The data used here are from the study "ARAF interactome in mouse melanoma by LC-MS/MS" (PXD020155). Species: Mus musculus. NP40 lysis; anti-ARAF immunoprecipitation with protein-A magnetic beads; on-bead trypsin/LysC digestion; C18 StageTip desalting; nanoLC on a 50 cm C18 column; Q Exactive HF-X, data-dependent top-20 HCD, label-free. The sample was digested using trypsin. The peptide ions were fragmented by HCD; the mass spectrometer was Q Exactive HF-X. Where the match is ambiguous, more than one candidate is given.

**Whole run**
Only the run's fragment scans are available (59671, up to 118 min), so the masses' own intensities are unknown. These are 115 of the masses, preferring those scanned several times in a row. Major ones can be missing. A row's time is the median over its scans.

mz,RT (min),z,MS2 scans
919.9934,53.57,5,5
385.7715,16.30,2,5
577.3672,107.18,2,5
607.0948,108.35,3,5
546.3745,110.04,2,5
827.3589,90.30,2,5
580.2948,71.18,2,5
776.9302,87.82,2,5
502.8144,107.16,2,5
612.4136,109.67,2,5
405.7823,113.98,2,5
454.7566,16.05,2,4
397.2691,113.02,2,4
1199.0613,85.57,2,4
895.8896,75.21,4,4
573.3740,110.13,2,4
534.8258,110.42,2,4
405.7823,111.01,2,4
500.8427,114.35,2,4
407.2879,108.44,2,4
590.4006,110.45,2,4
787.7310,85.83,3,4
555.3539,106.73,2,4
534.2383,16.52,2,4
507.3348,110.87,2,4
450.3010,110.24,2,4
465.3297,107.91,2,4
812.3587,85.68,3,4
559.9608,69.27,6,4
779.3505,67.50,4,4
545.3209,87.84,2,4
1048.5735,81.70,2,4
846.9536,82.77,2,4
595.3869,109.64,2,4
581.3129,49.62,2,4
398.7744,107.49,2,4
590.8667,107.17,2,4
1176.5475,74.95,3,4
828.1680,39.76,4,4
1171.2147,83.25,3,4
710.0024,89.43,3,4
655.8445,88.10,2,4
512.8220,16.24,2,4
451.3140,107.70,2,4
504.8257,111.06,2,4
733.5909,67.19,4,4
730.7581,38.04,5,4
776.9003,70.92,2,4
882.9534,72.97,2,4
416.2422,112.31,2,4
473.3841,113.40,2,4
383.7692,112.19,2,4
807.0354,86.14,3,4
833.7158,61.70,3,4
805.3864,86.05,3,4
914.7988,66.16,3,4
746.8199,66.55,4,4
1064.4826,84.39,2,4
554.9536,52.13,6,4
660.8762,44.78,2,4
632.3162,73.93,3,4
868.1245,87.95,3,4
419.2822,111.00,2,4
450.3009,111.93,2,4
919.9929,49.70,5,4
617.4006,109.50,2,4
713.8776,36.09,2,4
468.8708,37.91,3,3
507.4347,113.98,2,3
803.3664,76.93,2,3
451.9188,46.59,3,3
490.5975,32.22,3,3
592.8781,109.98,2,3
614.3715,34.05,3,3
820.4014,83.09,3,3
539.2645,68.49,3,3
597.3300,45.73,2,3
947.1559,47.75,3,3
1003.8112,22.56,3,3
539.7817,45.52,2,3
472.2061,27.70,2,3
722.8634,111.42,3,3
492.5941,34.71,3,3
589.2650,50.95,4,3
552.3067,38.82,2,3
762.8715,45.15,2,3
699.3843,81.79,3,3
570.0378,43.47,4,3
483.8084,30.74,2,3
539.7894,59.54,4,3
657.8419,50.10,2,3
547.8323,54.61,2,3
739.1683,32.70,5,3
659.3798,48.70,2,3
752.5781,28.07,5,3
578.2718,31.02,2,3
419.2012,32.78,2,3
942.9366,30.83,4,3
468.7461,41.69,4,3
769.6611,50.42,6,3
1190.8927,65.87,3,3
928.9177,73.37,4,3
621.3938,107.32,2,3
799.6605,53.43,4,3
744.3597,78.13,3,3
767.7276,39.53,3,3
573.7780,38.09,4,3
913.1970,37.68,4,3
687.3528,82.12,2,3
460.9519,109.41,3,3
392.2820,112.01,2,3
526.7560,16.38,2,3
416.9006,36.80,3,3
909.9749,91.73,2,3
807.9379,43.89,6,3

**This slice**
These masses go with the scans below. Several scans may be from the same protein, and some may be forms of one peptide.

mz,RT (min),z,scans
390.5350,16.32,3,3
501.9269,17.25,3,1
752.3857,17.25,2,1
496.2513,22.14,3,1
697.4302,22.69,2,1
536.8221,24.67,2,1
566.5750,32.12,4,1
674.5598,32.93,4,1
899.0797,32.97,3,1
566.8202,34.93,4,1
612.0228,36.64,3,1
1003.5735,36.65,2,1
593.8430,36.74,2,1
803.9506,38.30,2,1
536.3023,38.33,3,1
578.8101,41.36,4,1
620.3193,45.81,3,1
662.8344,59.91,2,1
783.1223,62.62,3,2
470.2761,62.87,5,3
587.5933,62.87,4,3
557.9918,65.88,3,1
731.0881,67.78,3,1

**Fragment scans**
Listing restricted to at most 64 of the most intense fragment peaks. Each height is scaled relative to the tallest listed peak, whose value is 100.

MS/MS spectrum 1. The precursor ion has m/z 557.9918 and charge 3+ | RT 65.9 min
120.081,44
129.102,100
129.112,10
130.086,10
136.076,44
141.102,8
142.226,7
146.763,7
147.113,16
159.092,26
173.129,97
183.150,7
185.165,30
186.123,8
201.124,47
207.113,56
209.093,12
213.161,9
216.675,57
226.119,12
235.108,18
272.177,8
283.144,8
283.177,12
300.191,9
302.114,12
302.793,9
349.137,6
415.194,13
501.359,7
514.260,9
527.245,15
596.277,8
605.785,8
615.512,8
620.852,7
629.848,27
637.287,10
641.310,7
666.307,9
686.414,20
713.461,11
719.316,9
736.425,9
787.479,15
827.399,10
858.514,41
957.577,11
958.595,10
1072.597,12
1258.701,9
Fragment annotation:
y1 +K 147.113
y4 +VVR 501.359
y7 +TGQ 787.479
y8 +A 858.514
y9 +V 957.577
y10 +D 1072.597
y11 +W 1258.701
y11^2 629.848
b2 +TV 201.124
b3 +V 300.191
y1-H2O 129.102
y1-NH3 130.086
y11-H2O^2 620.852
a2 173.129
internal LWD 415.194
imm R 129.112
imm W 159.092
Peptide: TVVLWDVATGQVVRK at M+1
Certainty: very strong, 99%
Source protein: WD repeat domain-containing protein 83 (Wdr83, Q9DAJ4)

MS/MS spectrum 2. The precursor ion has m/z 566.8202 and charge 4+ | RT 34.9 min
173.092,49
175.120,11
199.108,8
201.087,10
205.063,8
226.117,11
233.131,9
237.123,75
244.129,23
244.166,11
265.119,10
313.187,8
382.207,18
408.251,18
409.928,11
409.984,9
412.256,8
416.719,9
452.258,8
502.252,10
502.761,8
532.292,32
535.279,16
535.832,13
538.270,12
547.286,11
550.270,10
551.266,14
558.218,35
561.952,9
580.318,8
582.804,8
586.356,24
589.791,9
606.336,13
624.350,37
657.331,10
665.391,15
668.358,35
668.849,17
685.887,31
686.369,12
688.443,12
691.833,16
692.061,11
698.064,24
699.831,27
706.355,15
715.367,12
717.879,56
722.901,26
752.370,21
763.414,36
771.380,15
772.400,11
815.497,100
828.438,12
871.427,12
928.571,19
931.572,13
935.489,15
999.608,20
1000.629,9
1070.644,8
Fragment annotation:
y7 815.497
y7^2 408.251
y8 +L 928.571
y9 +A 999.608
y10 +A 1070.644
y10^2 535.832
y11^2 +T 586.356
y13^2 +SA 665.391
y14^2 +N[Deamidated] 722.901
y20^3 698.064
b2 +AT 173.092
b6 624.350
b9 +PVN[Deamidated] 935.489
b11^2 +SA 547.286
b14^2 +TAA 668.849
b6-H2O 606.336
b10-H2O^2 502.761
b11-H2O^2 538.270
internal ATA-H2O 226.117
internal ATA 244.129
internal PSK 313.187
internal PSKV 412.256
internal TPRP 452.258
Peptide: ATPRPTPVN[Deamidated]SATAALPSKVKEK
Certainty: strong, 90%
Source protein: Treacle protein (Tcof1, O08784)

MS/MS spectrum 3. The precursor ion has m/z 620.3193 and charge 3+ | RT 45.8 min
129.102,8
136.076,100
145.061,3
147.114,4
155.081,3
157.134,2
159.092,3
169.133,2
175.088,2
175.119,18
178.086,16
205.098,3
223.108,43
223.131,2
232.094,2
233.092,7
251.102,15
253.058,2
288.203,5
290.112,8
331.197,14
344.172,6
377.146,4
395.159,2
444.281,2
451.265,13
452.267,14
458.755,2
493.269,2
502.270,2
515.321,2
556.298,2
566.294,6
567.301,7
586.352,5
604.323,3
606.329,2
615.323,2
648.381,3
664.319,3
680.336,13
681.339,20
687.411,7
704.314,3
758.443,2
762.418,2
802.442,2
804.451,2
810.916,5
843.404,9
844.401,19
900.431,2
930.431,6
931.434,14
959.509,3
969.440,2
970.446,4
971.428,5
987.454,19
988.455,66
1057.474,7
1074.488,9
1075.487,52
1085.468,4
Fragment annotation:
y1 +K 147.114
y3 +PS 331.197
y4 +L 444.281
y5 +A 515.321
y6 +A 586.352
y7 +T 687.411
y8 +A 758.443
y10 +NS 959.509
b2 +AT[Phospho] 253.058
b6 704.314
b8 +PV 900.431
y1-H2O 129.102
b2-H3PO4 155.081
b6-H3PO4 606.329
b8-H3PO4 802.442
b9-H3PO4^2 458.755
b10-H3PO4^2 502.270
Peptide: AT[Phospho]PRPTPVNSATAALPSK
Certainty: moderate, 65%
Could also be: ATPRPT[Phospho]PVNSATAALPSK (very weak, 25%)
Source protein: Treacle protein (Tcof1, O08784)

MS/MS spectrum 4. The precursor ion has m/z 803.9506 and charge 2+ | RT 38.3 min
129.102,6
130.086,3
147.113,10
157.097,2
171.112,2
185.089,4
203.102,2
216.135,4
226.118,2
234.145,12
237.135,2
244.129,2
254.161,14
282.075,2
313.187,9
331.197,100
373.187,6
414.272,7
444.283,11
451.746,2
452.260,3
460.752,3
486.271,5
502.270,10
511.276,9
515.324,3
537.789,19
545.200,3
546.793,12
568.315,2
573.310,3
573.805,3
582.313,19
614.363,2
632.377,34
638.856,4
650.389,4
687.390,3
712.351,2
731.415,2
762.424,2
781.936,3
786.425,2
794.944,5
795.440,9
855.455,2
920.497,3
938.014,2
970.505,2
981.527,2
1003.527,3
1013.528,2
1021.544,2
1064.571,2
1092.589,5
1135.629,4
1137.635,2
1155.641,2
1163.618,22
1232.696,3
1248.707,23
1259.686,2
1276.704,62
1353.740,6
Fragment annotation:
y1 +K 147.113
y2 +S 234.145
y3 +P 331.197
y4 +L 444.283
y5 +A 515.324
y12 1155.641
y14 +PT 1353.740
b2 +PR 254.161
b4 +PT 452.260
b7 +PVN 762.424
b9 +SA 920.497
b9^2 460.752
b10 +T 1021.544
b10^2 511.276
b11 +A 1092.589
b11^2 546.793
b12 +A 1163.618
b12^2 582.313
b13 +L 1276.704
b13^2 638.856
y1-H2O 129.102
y1-NH3 130.086
y2-H2O 216.135
y3-H2O 313.187
y12-H2O 1137.635
b2-NH3 237.135
b9-H2O^2 451.746
b10-H2O 1003.527
b10-H2O^2 502.270
b11-H2O^2 537.789
b12-H2O^2 573.310
b12-NH3^2 573.805
b13-NH3 1259.686
a12 1135.629
a13 1248.707
precursor-H2O^2 794.944
precursor-NH3^2 795.440
internal ATA-H2O 226.118
internal ATA 244.129
Peptide: PRPTPVNSATAALPSK
Certainty: very strong, 99%
Source protein: Treacle protein (Tcof1, O08784)

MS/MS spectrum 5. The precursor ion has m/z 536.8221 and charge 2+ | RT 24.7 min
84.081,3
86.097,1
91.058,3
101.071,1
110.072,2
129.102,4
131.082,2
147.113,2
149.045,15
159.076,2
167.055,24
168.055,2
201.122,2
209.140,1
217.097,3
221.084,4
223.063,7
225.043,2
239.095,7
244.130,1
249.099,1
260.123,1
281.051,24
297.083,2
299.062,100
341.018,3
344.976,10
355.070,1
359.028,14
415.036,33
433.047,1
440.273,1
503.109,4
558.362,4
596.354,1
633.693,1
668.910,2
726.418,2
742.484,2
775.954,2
Fragment annotation:
y1 +K 147.113
y5 558.362
y7 +AL 742.484
b2 +SA 159.076
b3 +T 260.123
y1-H2O 129.102
a2 131.082
imm K-NH3 84.081
imm L/I 86.097
Peptide: SATAALPSKVK
Certainty: weak, 60%
Source protein: Treacle protein (Tcof1, O08784), if the peptide is right

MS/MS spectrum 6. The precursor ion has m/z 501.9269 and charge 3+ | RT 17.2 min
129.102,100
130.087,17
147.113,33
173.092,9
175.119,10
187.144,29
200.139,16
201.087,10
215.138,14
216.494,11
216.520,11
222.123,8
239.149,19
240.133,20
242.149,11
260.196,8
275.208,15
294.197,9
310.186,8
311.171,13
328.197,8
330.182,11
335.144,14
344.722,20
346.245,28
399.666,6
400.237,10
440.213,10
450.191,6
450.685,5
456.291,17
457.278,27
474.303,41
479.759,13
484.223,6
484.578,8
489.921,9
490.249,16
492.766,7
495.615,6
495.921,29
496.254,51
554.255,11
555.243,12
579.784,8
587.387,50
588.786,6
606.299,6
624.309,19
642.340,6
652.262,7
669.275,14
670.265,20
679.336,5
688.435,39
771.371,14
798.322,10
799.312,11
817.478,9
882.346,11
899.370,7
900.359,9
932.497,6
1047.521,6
Fragment annotation:
y1 +K 147.113
y2 +K 275.208
y3 +A 346.245
y4 +Q 474.303
y5 +L 587.387
y5^2 294.197
y6 +T 688.435
y6^2 344.722
y7 +E 817.478
y8 +D 932.497
y9 +D 1047.521
y10^2 +E 588.786
y11^2 +A 624.309
b3 +QKA 328.197
b12^2 679.336
y1-H2O 129.102
y1-NH3 130.087
y4-H2O 456.291
y4-NH3 457.278
y7-H2O^2 400.237
y10-H2O^2 579.784
b2-H2O 239.149
b2-NH3 240.133
b3-H2O 310.186
b3-NH3 311.171
b4-NH3 440.213
b5-H2O 554.255
b5-NH3 555.243
b6-H2O 669.275
b6-NH3 670.265
b6-H2O^2 335.144
b7-H2O 798.322
b7-NH3 799.312
b7-H2O^2 399.666
b8-H2O 899.370
b8-NH3 900.359
b8-H2O^2 450.191
b8-NH3^2 450.685
precursor-H2O^3 495.921
precursor-NH3^3 496.254
internal AE-CO 173.092
internal TL-CO 187.144
internal KA 200.139
internal AE 201.087
internal TL 215.138
internal LQ 242.149
Peptide: QKAEDDETLQAKK
Certainty: very strong, 99%
Source protein: Treacle protein (Tcof1, O08784)

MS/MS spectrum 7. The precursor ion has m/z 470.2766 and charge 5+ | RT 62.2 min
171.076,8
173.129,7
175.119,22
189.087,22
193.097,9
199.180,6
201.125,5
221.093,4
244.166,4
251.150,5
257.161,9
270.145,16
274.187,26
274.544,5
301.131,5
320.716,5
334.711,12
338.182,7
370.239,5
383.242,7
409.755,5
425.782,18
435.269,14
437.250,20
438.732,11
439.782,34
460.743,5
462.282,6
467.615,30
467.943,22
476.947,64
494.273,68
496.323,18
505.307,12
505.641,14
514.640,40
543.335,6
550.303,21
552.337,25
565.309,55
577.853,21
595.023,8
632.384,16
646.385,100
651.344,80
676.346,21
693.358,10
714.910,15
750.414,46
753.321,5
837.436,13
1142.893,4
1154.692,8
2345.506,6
Fragment annotation:
y1 +R 175.119
y2 +V 274.187
y3 +Y 437.250
y4 +G 494.273
y5 +A 565.309
y6 +Q 693.358
b5^2 334.711
b6^2 +P 383.242
b7^2 +L 439.782
b8^2 +I 496.323
b9 +Y 1154.692
b9^2 577.853
b10^2 +H 646.385
b11^2 +H 714.910
b11^3 476.947
b12^3 +L 514.640
b13^3 +L 552.337
b14^3 +Q 595.023
y2-NH3 257.161
y6-NH3 676.346
internal GY-CO 193.097
internal GY 221.093
internal HL 251.150
internal YH 301.131
Peptide: RRELLPLIYHHLLQAGYVR
Certainty: very strong, 99%
Source protein: Treacle protein (Tcof1, O08784)

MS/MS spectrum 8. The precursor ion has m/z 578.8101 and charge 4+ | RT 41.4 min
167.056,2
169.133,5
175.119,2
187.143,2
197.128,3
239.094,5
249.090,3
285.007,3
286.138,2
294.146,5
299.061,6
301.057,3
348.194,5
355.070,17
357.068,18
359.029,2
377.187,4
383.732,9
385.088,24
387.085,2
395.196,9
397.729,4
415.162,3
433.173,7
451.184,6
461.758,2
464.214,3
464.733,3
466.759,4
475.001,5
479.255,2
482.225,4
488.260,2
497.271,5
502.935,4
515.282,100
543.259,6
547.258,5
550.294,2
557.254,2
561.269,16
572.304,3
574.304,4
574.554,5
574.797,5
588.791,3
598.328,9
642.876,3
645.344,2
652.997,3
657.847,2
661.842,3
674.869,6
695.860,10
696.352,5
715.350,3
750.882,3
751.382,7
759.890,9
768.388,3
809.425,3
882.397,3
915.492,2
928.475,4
Fragment annotation:
y9^2 466.759
y11^2 +DE 588.791
y13^2 +TL 695.860
y14^2 +Q 759.890
y15^2 +V 809.425
y16^3 +P 572.304
b5 598.328
b6^2 +P 348.194
b7^2 +V 397.729
b8^2 +Q 461.758
y9-NH3 915.492
y14-H2O^2 750.882
y14-NH3^2 751.382
precursor-H2O^4 574.304
precursor-NH3^4 574.554
Peptide: SRKPEPVQTLDEARDGISSVK
Certainty: strong, 90%
Source protein: WD repeat domain-containing protein 83 (Wdr83, Q9DAJ4)

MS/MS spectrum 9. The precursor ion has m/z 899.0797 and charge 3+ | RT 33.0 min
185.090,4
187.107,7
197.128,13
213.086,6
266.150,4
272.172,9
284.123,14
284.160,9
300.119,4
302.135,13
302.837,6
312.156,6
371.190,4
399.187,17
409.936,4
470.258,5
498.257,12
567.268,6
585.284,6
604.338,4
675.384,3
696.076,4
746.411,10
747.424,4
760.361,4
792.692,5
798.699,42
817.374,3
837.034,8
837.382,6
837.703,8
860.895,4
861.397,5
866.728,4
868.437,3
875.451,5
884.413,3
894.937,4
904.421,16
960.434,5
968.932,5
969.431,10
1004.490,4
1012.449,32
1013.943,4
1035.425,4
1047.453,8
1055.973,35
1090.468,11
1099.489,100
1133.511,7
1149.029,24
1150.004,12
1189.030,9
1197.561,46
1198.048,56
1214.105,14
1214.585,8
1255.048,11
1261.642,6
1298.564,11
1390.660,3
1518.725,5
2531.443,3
Fragment annotation:
y5 604.338
y6 +A 675.384
y7 +A 746.411
y8 +E 875.451
y9 +E 1004.490
y10^2 +E 567.268
y11 +K 1261.642
y12 +E 1390.660
y13 +Q 1518.725
y14^2 +D 817.374
y15^2 +S 860.895
y16^2 +S 904.421
y17^2 +E 968.932
y18^2 +S 1012.449
y19^2 +S 1055.973
y20^2 +S 1099.489
y21^2 +V 1149.029
y22^2 +P 1197.561
y22^3 798.699
y23^2 +D 1255.048
y23^3 837.034
y24^2 +S 1298.564
b2 +VS 187.107
b3 +D 302.135
b4 +P 399.187
b5 +V 498.257
b6 +S 585.284
y17-NH3^2 960.434
y19-NH3^2 1047.453
y20-H2O^2 1090.468
y22-NH3^2 1189.030
b3-H2O 284.123
a4 371.190
a5 470.258
internal DP-CO 185.090
internal PV 197.128
internal DP 213.086
internal PVS-H2O 266.150
internal PVS 284.160
internal SDP 300.119
internal DPV 312.156
y15^2+i 861.397
y17^2+i 969.431
Peptide: VSDPVSSSESSDQEKEEEAATERAK
Certainty: very strong, 99%
Source protein: Treacle protein (Tcof1, O08784)

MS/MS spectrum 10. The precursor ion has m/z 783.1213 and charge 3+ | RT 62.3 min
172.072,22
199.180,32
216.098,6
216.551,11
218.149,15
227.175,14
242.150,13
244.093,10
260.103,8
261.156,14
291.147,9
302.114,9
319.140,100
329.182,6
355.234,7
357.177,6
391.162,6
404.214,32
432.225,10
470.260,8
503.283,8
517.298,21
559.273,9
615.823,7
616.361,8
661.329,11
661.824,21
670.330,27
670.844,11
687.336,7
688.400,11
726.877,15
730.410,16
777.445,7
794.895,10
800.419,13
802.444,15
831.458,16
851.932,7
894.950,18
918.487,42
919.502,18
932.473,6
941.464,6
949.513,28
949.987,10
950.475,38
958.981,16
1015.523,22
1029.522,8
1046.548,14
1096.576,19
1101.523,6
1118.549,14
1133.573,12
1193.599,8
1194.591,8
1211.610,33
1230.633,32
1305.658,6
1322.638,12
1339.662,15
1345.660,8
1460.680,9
Fragment annotation:
y12-NH3^2 726.877
precursor-NH3^3 777.445
Peptide: RRELLPLIYHHLLQAGYVR
Certainty: weak, 60%
Source protein: Treacle protein (Tcof1, O08784), if the peptide is right
Likely interfering peptide: NGFIQSLKDDPSQSTNVLGEAK (3+, m/z 783.40): b2 172.072, y2 218.149, b3 319.140, y4 404.214, b4 432.225, y5 517.298, y7 730.410, y8 831.458, y9 918.487, y10 1046.548, b10 1118.549, y11 1133.573, y12 1230.633, y13 1345.660, y14 1460.680

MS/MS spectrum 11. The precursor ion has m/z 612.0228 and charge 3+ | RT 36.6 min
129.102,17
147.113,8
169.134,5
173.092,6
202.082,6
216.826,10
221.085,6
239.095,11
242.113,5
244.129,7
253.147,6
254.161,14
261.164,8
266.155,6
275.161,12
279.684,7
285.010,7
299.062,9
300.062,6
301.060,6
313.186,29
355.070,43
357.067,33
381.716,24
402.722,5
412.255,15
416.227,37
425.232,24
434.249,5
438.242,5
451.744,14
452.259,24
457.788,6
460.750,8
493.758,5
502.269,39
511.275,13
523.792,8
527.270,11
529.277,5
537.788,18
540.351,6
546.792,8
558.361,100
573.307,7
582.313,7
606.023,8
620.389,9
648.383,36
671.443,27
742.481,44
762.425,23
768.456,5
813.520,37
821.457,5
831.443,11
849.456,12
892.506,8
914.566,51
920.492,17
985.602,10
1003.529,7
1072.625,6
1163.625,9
Relative to scan 4, this peptide measures about 227.16 Da heavier. The peaks in common include scan 4's b7, b9, b9^2, b10^2, b11^2, b12, b12^2 and y1. Moved by the same mass: scan 4's y3 to 558.361 (y5 here), y4 to 671.443 (y6 here), y5 to 742.481 (y7 here).
Fragment annotation:
y1 +K 147.113
y5 558.361
y5^2 279.684
y6 +L 671.443
y7 +A 742.481
y8 +A 813.520
y9 +T 914.566
y9^2 457.788
y10 +A 985.602
b2 +PR 254.161
b4 +PT 452.259
b5^2 +P 275.161
b6 +V 648.383
b7 +N 762.425
b7^2 381.716
b8 +S 849.456
b8^2 425.232
b9 +A 920.492
b9^2 460.750
b10^2 +T 511.275
b11^2 +A 546.792
b12 +A 1163.625
b12^2 582.313
y1-H2O 129.102
y5-H2O 540.351
b4-H2O 434.249
b5-H2O^2 266.155
b8-H2O 831.443
b8-H2O^2 416.227
b9-H2O^2 451.744
b10-H2O 1003.529
b10-H2O^2 502.269
b11-H2O^2 537.788
b12-H2O^2 573.307
a6 620.389
a8 821.457
precursor-H2O^3 606.023
internal AT 173.092
internal NS 202.082
internal ATA 244.129
internal PSK 313.186
internal PSKV 412.255
Peptide: PRPTPVNSATAALPSKVK
Certainty: very strong, 99%
Source protein: Treacle protein (Tcof1, O08784)

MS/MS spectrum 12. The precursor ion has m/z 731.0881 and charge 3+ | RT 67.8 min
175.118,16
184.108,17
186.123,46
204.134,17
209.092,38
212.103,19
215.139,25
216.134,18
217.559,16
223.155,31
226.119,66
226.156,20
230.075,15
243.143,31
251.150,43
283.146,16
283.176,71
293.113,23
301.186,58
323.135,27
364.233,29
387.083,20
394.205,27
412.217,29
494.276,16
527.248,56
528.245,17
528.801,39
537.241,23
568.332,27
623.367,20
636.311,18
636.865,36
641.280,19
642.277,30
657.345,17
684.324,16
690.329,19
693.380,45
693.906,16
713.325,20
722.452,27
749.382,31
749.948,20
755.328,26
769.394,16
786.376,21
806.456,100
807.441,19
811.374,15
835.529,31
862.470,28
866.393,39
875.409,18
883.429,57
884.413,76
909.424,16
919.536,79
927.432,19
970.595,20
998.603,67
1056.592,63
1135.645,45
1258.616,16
Compared with scan 7, the neutral mass is about 156.10 Da lighter. The peaks in common include that scan's y1 and y4. Shifted by that mass, divided by the ion's charge: scan 7's b9 to 998.603 (b8 here), b10^2 to 568.332 (b9^2 here), b11^2 to 636.865 (b10^2 here).
Fragment annotation:
y1 +R 175.118
y4 +GYV 494.276
y6 +QA 693.380
y7 +L 806.456
y8 +L 919.536
y9 +H 1056.592
y9^2 528.801
b6 722.452
b7 +I 835.529
b8 +Y 998.603
b9 +H 1135.645
b9^2 568.332
b10^2 +H 636.865
b12^2 +LL 749.948
internal HLL 364.233
Peptide: RELLPLIYHHLLQAGYVR
Certainty: very strong, 99%
Source protein: Treacle protein (Tcof1, O08784)

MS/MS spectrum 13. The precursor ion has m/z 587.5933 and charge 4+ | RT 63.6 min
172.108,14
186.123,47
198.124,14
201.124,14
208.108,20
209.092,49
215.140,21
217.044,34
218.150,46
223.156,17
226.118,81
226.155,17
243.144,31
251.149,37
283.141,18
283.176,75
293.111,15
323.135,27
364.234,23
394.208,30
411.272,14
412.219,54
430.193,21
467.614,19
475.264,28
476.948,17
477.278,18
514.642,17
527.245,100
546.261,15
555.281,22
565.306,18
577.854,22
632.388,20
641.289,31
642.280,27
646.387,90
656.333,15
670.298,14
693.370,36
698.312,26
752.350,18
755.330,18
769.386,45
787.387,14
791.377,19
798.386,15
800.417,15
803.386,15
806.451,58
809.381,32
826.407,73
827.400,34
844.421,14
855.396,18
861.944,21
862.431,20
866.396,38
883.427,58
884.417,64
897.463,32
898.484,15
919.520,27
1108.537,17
Same neutral mass as scan 7, at another charge. Recurring here: scan 7's b9^2, b10^2, b11^3, b12^3, y5 and y6.
Fragment annotation:
y5 565.306
y6 +Q 693.370
y7 +L 806.451
y8 +L 919.520
b9^2 577.854
b10^2 +H 646.387
b11^3 +H 476.948
b12^3 +L 514.642
b11^3+i 477.278
Peptide: RRELLPLIYHHLLQAGYVR
Certainty: strong, 90%
Source protein: Treacle protein (Tcof1, O08784)

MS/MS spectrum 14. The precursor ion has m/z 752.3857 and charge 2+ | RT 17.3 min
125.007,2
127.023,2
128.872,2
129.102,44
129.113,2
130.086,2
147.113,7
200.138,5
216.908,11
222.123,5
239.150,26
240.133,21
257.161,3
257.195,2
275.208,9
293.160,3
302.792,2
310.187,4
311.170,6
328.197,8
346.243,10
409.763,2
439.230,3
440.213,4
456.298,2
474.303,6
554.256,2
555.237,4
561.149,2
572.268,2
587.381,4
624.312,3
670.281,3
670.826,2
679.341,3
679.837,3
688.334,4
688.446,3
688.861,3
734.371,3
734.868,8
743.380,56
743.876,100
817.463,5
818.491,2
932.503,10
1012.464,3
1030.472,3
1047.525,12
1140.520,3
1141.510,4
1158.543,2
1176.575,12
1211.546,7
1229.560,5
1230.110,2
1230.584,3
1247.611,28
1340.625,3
The same neutral mass as scan 6, at another charge and at about the same time. Shared peaks include that scan's y3, y4, y5, y6, y7, y8, y9 and y11^2.
Fragment annotation:
y1 +K 147.113
y2 +K 275.208
y3 +A 346.243
y4 +Q 474.303
y5 +L 587.381
y6 +T 688.446
y7 +E 817.463
y8 +D 932.503
y9 +D 1047.525
y10 +E 1176.575
y11 +A 1247.611
y11^2 624.312
b2 +QK 257.161
b3 +A 328.197
b5 +ED 572.268
b9 1030.472
b10 +Q 1158.543
b11 +A 1229.560
b12^2 +K 679.341
y1-H2O 129.102
y1-NH3 130.086
y2-H2O 257.195
y11-NH3 1230.584
y12-NH3^2 679.837
b2-H2O 239.150
b2-NH3 240.133
b3-H2O 310.187
b3-NH3 311.170
b4-H2O 439.230
b4-NH3 440.213
b5-H2O 554.256
b5-NH3 555.237
b6-NH3 670.281
b9-H2O 1012.464
b10-H2O 1140.520
b10-NH3 1141.510
b11-H2O 1211.546
b12-NH3 1340.625
b12-NH3^2 670.826
precursor-H2O^2 743.380
precursor-NH3^2 743.876
internal KA 200.138
Peptide: QKAEDDETLQAKK
Certainty: very strong, 99%
Source protein: Treacle protein (Tcof1, O08784)

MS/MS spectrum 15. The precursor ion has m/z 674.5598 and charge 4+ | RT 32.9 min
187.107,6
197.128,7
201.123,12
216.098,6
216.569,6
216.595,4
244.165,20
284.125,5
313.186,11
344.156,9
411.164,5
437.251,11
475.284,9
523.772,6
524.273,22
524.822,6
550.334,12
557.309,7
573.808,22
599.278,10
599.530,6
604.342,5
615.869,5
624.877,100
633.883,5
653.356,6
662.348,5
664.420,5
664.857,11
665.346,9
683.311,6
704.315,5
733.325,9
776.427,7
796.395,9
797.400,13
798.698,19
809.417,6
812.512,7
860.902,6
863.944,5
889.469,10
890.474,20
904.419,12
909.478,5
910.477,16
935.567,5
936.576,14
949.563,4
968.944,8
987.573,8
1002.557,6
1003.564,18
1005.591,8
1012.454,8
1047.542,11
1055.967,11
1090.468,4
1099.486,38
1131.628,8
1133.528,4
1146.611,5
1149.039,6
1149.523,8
The same neutral mass as scan 9, at another charge and at about the same time. The peaks in common include that scan's y5, y15^2, y16^2, y17^2, y18^2, y19^2, y20^2 and y22^3.
Fragment annotation:
y5 604.342
y10 1133.528
y15^2 860.902
y16^2 +S 904.419
y17^2 +E 968.944
y18^2 +S 1012.454
y19^2 +S 1055.967
y19^3 704.315
y20^2 +S 1099.486
y20^3 733.325
y22^3 +PV 798.698
y22^4 599.278
b2 +VS 187.107
y2-NH3 201.123
y20-H2O^2 1090.468
b3-H2O 284.125
y22^4+i 599.530
Peptide: VSDPVSSSESSDQEKEEEAATERAK
Certainty: strong, 90%
Source protein: Treacle protein (Tcof1, O08784)

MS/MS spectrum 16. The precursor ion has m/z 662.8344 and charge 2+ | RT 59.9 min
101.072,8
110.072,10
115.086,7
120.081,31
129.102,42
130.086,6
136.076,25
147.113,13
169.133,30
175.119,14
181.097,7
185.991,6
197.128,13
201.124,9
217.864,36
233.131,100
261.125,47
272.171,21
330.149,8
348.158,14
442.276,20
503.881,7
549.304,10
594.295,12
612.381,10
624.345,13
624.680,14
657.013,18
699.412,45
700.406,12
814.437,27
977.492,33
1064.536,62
Fragment annotation:
y1 +R 175.119
y2 +P 272.171
y4 +GL 442.276
y6 +GI 612.381
y7 +S 699.412
y8 +D 814.437
y9 +Y 977.492
y10 +S 1064.536
b2 +M[Oxidation]L 261.125
b3 +S 348.158
b2-CH4SO 197.128
b3-H2O 330.149
a2 233.131
internal LS 201.124
imm Y 136.076
Peptide: M[Oxidation]LSYDSGIGLPR
Certainty: very strong, 99%
Source protein: Ataxin 2-like (Atxn2l, Q3TGG2)

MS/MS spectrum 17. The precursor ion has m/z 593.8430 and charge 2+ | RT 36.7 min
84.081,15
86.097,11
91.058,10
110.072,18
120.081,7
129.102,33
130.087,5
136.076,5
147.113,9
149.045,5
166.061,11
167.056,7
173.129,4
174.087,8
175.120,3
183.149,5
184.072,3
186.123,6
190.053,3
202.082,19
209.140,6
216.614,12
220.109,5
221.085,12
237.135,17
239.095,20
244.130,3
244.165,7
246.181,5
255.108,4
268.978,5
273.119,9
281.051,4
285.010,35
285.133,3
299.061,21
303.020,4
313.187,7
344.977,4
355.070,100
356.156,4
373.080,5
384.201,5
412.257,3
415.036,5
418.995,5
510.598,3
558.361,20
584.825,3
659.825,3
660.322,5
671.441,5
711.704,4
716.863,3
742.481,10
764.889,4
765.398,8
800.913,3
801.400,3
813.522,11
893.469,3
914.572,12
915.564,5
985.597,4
Compared with scan 11, the neutral mass is about 647.38 Da lighter. Recurring here: scan 11's y1, y5, y6, y7, y8, y9 and y10. Moved by the same mass: that scan's b8 to 202.082 (b2 here), b9 to 273.119 (b3 here).
Fragment annotation:
y1 +K 147.113
y2 +V 246.181
y5 +PSK 558.361
y6 +L 671.441
y7 +A 742.481
y8 +A 813.522
y9 +T 914.572
y10 +A 985.597
b2 +NS 202.082
b3 +A 273.119
y1-H2O 129.102
y1-NH3 130.087
b2-H2O 184.072
b3-H2O 255.108
b4-H2O 356.156
a2 174.087
internal ATA 244.130
internal PSK 313.187
internal PSKV 412.257
imm K-NH3 84.081
imm L/I 86.097
Peptide: NSATAALPSKVK
Certainty: very strong, 99%
Source protein: Treacle protein (Tcof1, O08784)

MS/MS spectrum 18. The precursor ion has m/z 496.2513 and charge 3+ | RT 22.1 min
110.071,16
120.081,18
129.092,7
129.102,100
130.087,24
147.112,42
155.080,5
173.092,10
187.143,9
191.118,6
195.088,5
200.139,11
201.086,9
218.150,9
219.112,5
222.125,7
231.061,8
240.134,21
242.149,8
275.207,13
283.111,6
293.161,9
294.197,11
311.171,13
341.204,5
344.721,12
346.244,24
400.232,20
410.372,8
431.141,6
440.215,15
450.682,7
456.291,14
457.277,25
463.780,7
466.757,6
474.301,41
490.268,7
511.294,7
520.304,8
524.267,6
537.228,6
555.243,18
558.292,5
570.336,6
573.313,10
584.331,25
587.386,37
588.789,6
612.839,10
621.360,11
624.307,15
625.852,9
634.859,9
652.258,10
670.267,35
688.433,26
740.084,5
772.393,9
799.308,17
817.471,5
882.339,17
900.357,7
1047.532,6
Compared with scan 14, the neutral mass is about 17.02 Da lighter. Recurring here: that scan's y2, y3, y4, y5, y6, y7, y9 and y11^2. Shifted by that mass: that scan's b2 to 240.134, b3 to 311.171, b5 to 555.243.
Fragment annotation:
y1 +K 147.112
y2 +K 275.207
y3 +A 346.244
y4 +Q 474.301
y5 +L 587.386
y5^2 294.197
y6 +T 688.433
y6^2 344.721
y7 +E 817.471
y8^2 +D 466.757
y9 +D 1047.532
y9^2 524.267
y10^2 +E 588.789
y11^2 +A 624.307
b2 +[Gln->pyro-Glu]-QK 240.134
b3 +A 311.171
b4 +E 440.215
b5 +D 555.243
b6 +D 670.267
b7 +E 799.308
b8 +T 900.357
b8^2 450.682
y1-H2O 129.102
y1-NH3 130.087
y4-H2O 456.291
y4-NH3 457.277
y7-H2O^2 400.232
b2-H2O 222.125
b3-H2O 293.161
b5-H2O 537.228
b6-H2O 652.258
b8-H2O 882.339
internal AE-CO 173.092
internal KA 200.139
internal AE 201.086
internal DD 231.061
internal LQ 242.149
internal AEDD 431.141
Peptide: [Gln->pyro-Glu]-QKAEDDETLQAKK
Certainty: very strong, 99%
Source protein: Treacle protein (Tcof1, O08784)

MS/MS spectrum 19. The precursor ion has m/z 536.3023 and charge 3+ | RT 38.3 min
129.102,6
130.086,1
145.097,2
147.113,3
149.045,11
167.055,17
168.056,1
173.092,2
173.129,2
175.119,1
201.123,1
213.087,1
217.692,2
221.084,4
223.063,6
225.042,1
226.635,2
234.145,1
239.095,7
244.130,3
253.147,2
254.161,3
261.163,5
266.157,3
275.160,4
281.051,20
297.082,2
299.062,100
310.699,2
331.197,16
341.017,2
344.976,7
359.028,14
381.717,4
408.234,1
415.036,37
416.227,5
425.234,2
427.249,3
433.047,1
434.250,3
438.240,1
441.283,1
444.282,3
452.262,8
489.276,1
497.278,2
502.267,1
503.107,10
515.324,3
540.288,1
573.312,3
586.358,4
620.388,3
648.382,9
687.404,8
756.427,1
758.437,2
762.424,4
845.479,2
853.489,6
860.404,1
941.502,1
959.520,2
Same neutral mass as scan 4, in a different charge state and at about the same time. Recurring here: scan 4's b2, b4, b7, y1, y2, y3, y4 and y5.
Fragment annotation:
y1 +K 147.113
y2 +S 234.145
y3 +P 331.197
y4 +L 444.282
y5 +A 515.324
y6 +A 586.358
y7 +T 687.404
y8 +A 758.437
y9 +S 845.479
y10 +N 959.520
b2 +PR 254.161
b4 +PT 452.262
b4^2 226.635
b5^2 +P 275.160
b6 +V 648.382
b7 +N 762.424
b7^2 381.717
b8^2 +S 425.234
y1-H2O 129.102
y1-NH3 130.086
y4-NH3 427.249
y10-H2O 941.502
b4-H2O 434.250
b5-H2O^2 266.157
b8-H2O^2 416.227
b10-H2O^2 502.267
b12-H2O^2 573.312
a6 620.388
internal ATA 244.130
Peptide: PRPTPVNSATAALPSK
Certainty: very strong, 99%
Source protein: Treacle protein (Tcof1, O08784)

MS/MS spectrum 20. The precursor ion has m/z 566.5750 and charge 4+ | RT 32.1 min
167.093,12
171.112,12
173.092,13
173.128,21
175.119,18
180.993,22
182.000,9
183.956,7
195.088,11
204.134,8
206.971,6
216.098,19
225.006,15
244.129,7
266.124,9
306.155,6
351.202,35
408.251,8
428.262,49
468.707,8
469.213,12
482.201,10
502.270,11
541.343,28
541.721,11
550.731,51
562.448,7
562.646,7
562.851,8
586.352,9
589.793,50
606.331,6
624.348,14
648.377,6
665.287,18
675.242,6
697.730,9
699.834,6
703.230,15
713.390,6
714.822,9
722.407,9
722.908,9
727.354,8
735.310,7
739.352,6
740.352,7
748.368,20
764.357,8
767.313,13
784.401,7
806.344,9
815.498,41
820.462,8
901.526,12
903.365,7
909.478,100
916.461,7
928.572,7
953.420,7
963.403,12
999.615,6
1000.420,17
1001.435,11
Compared with scan 2, the neutral mass is about 0.98 Da lighter. The peaks in common include that scan's b2, b6, y7, y7^2, y8, y9 and y11^2. Shifted by that mass, divided by the ion's charge: that scan's y14^2 to 722.407, y20^3 to 697.730.
Fragment annotation:
y7 815.498
y7^2 408.251
y8 +L 928.572
y9 +A 999.615
y11^2 +TA 586.352
y14^2 +NSA 722.407
y20^3 697.730
b2 +AT 173.092
b6 624.348
b8 +PV 820.462
b6-H2O 606.331
b10-H2O^2 502.270
y14^2+i 722.908
Peptide: ATPRPTPVNSATAALPSKVKEK
Certainty: strong, 90%
Source protein: Treacle protein (Tcof1, O08784)

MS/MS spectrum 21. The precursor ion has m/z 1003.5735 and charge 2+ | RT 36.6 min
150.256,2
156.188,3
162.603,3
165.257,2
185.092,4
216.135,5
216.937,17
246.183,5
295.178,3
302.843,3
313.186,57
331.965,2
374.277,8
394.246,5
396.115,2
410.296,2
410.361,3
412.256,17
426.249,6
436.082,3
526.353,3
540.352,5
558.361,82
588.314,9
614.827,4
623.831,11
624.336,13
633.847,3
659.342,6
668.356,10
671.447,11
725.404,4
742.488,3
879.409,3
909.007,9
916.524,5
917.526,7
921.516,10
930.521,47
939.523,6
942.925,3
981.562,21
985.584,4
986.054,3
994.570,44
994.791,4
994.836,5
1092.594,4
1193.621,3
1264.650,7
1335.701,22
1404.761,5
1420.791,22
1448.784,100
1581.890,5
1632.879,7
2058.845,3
Against scan 11, the neutral mass is about 172.09 Da heavier. The peaks in common include scan 11's y5, y6 and y7. Shifted by that mass, divided by the ion's charge: scan 11's b2 to 426.249 (b4 here), b4 to 624.336 (b6 here), b9 to 1092.594 (b11 here), b12 to 1335.701 (b14 here), b12^2 to 668.356 (b14^2 here).
Fragment annotation:
y2 +VK 246.183
y3 +K 374.277
y5 +PS 558.361
y6 +L 671.447
y7 +A 742.488
y18^2 917.526
b4 426.249
b6 +PT 624.336
b11 1092.594
b12 +T 1193.621
b13 +A 1264.650
b14 +A 1335.701
b14^2 668.356
b15 +L 1448.784
b17 +PS 1632.879
b19^2 +KV 930.521
y5-H2O 540.352
y18-NH3^2 909.007
b12-H2O^2 588.314
b13-H2O^2 623.831
b14-H2O^2 659.342
b19-H2O^2 921.516
a15 1420.791
precursor-H2O^2 994.570
internal PS 185.092
internal SK 216.135
internal PSK-H2O 295.178
internal PSK 313.186
internal PSKV 412.256
Peptide: ATPRPTPVNSATAALPSKVK
Certainty: very strong, 99%
Source protein: Treacle protein (Tcof1, O08784)

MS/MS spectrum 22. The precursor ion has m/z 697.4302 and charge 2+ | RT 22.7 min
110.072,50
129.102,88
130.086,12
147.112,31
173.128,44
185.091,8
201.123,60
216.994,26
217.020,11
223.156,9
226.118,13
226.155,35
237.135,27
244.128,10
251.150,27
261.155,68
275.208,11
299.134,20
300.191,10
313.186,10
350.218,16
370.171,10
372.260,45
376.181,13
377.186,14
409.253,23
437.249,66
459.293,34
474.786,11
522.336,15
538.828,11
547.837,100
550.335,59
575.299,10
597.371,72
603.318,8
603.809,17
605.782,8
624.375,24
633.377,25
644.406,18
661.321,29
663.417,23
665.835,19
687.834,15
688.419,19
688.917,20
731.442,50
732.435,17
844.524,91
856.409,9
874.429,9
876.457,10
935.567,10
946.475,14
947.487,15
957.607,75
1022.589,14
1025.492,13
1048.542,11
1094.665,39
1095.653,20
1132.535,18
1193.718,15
Fragment annotation:
y1 +K 147.112
y2 +K 275.208
y3 +P 372.260
y4 +S 459.293
y6 +GK 644.406
y7 +S 731.442
y8 +L 844.524
y9 +L 957.607
y10 +H 1094.665
y10^2 547.837
y11^2 +V 597.371
b2 +TV 201.123
b3 +V 300.191
b4 +H 437.249
b5 +L 550.335
b6 +L 663.417
b9 +SGK 935.567
b10 +S 1022.589
b12^2 +PK 624.375
y1-H2O 129.102
y1-NH3 130.086
y10-H2O^2 538.828
b7-H2O 732.435
a2 173.128
a4 409.253
a5 522.336
precursor-H2O^2 688.419
precursor-NH3^2 688.917
internal SP 185.091
internal HL-CO 223.156
internal PK 226.155
internal VH 237.135
internal HL 251.150
internal KSP 313.186
internal VHL 350.218
imm H 110.072
Peptide: TVVHLLSGKSPKK
Certainty: very strong, 99%
Source protein: Treacle protein (Tcof1, O08784)

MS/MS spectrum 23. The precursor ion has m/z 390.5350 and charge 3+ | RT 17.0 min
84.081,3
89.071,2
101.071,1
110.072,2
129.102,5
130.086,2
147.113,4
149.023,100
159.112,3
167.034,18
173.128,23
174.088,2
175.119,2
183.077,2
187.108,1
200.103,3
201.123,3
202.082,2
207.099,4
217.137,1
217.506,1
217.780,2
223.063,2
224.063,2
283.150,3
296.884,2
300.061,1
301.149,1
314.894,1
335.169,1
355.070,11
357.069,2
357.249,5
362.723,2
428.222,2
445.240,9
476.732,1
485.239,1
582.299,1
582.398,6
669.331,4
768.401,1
Fragment annotation:
y1 +K 147.113
y5 445.240
y6 +H 582.299
y7 +S 669.331
y7^2 335.169
y8 +V 768.401
y9^2 +S 428.222
y10^2 +N 485.239
b2 +TV 201.123
y1-H2O 129.102
y1-NH3 130.086
y2-NH3 187.108
y10-NH3^2 476.732
a2 173.128
internal GSG 202.082
internal VNS 301.149
imm K-NH3 84.081
imm H 110.072
Peptide: TVNSVSHPGSGK
Certainty: very strong, 99%
Source protein: Treacle protein (Tcof1, O08784)

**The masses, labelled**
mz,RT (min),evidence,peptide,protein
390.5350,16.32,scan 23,TVNSVSHPGSGK,Tcof1
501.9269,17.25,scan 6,QKAEDDETLQAKK,Tcof1
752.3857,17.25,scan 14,QKAEDDETLQAKK,Tcof1
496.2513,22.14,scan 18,[Gln->pyro-Glu]-QKAEDDETLQAKK,Tcof1
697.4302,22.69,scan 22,TVVHLLSGKSPKK,Tcof1
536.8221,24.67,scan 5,SATAALPSKVK (uncertain),"Tcof1, if the peptide is right"
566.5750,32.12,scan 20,ATPRPTPVNSATAALPSKVKEK,Tcof1
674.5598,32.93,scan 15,VSDPVSSSESSDQEKEEEAATERAK,Tcof1
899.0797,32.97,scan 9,VSDPVSSSESSDQEKEEEAATERAK,Tcof1
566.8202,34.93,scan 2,ATPRPTPVN[Deamidated]SATAALPSKVKEK,Tcof1
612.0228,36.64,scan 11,PRPTPVNSATAALPSKVK,Tcof1
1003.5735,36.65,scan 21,ATPRPTPVNSATAALPSKVK,Tcof1
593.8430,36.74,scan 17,NSATAALPSKVK,Tcof1
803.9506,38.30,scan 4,PRPTPVNSATAALPSK,Tcof1
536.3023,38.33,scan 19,PRPTPVNSATAALPSK,Tcof1
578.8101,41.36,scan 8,SRKPEPVQTLDEARDGISSVK,Wdr83
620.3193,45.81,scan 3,AT[Phospho]PRPTPVNSATAALPSK (site uncertain),Tcof1
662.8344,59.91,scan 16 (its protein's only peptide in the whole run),M[Oxidation]LSYDSGIGLPR,Atxn2l (rests on one peptide)
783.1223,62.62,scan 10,RRELLPLIYHHLLQAGYVR (uncertain),"Tcof1, if the peptide is right"
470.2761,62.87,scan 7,RRELLPLIYHHLLQAGYVR,Tcof1
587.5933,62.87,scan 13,RRELLPLIYHHLLQAGYVR,Tcof1
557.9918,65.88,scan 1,TVVLWDVATGQVVRK at M+1,Wdr83
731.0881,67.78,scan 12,RELLPLIYHHLLQAGYVR,Tcof1

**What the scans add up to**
- Scans 1 and 8: 2 peptides of WD repeat domain-containing protein 83 (Wdr83, Q9DAJ4). These scans cover residues 90-104 and 140-160 of its 315 residues.
- Scans 2, 3, 4, 6, 7, 9, 11, 12, 13, 14, 15, 17, 18, 19, 20, 21, 22 and 23: 12 peptides of Treacle protein (Tcof1, O08784). These scans cover residues 7-25, 63-75, 78-124 and 133-157 of its 1320 residues. Scans 5 and 10 may belong here too.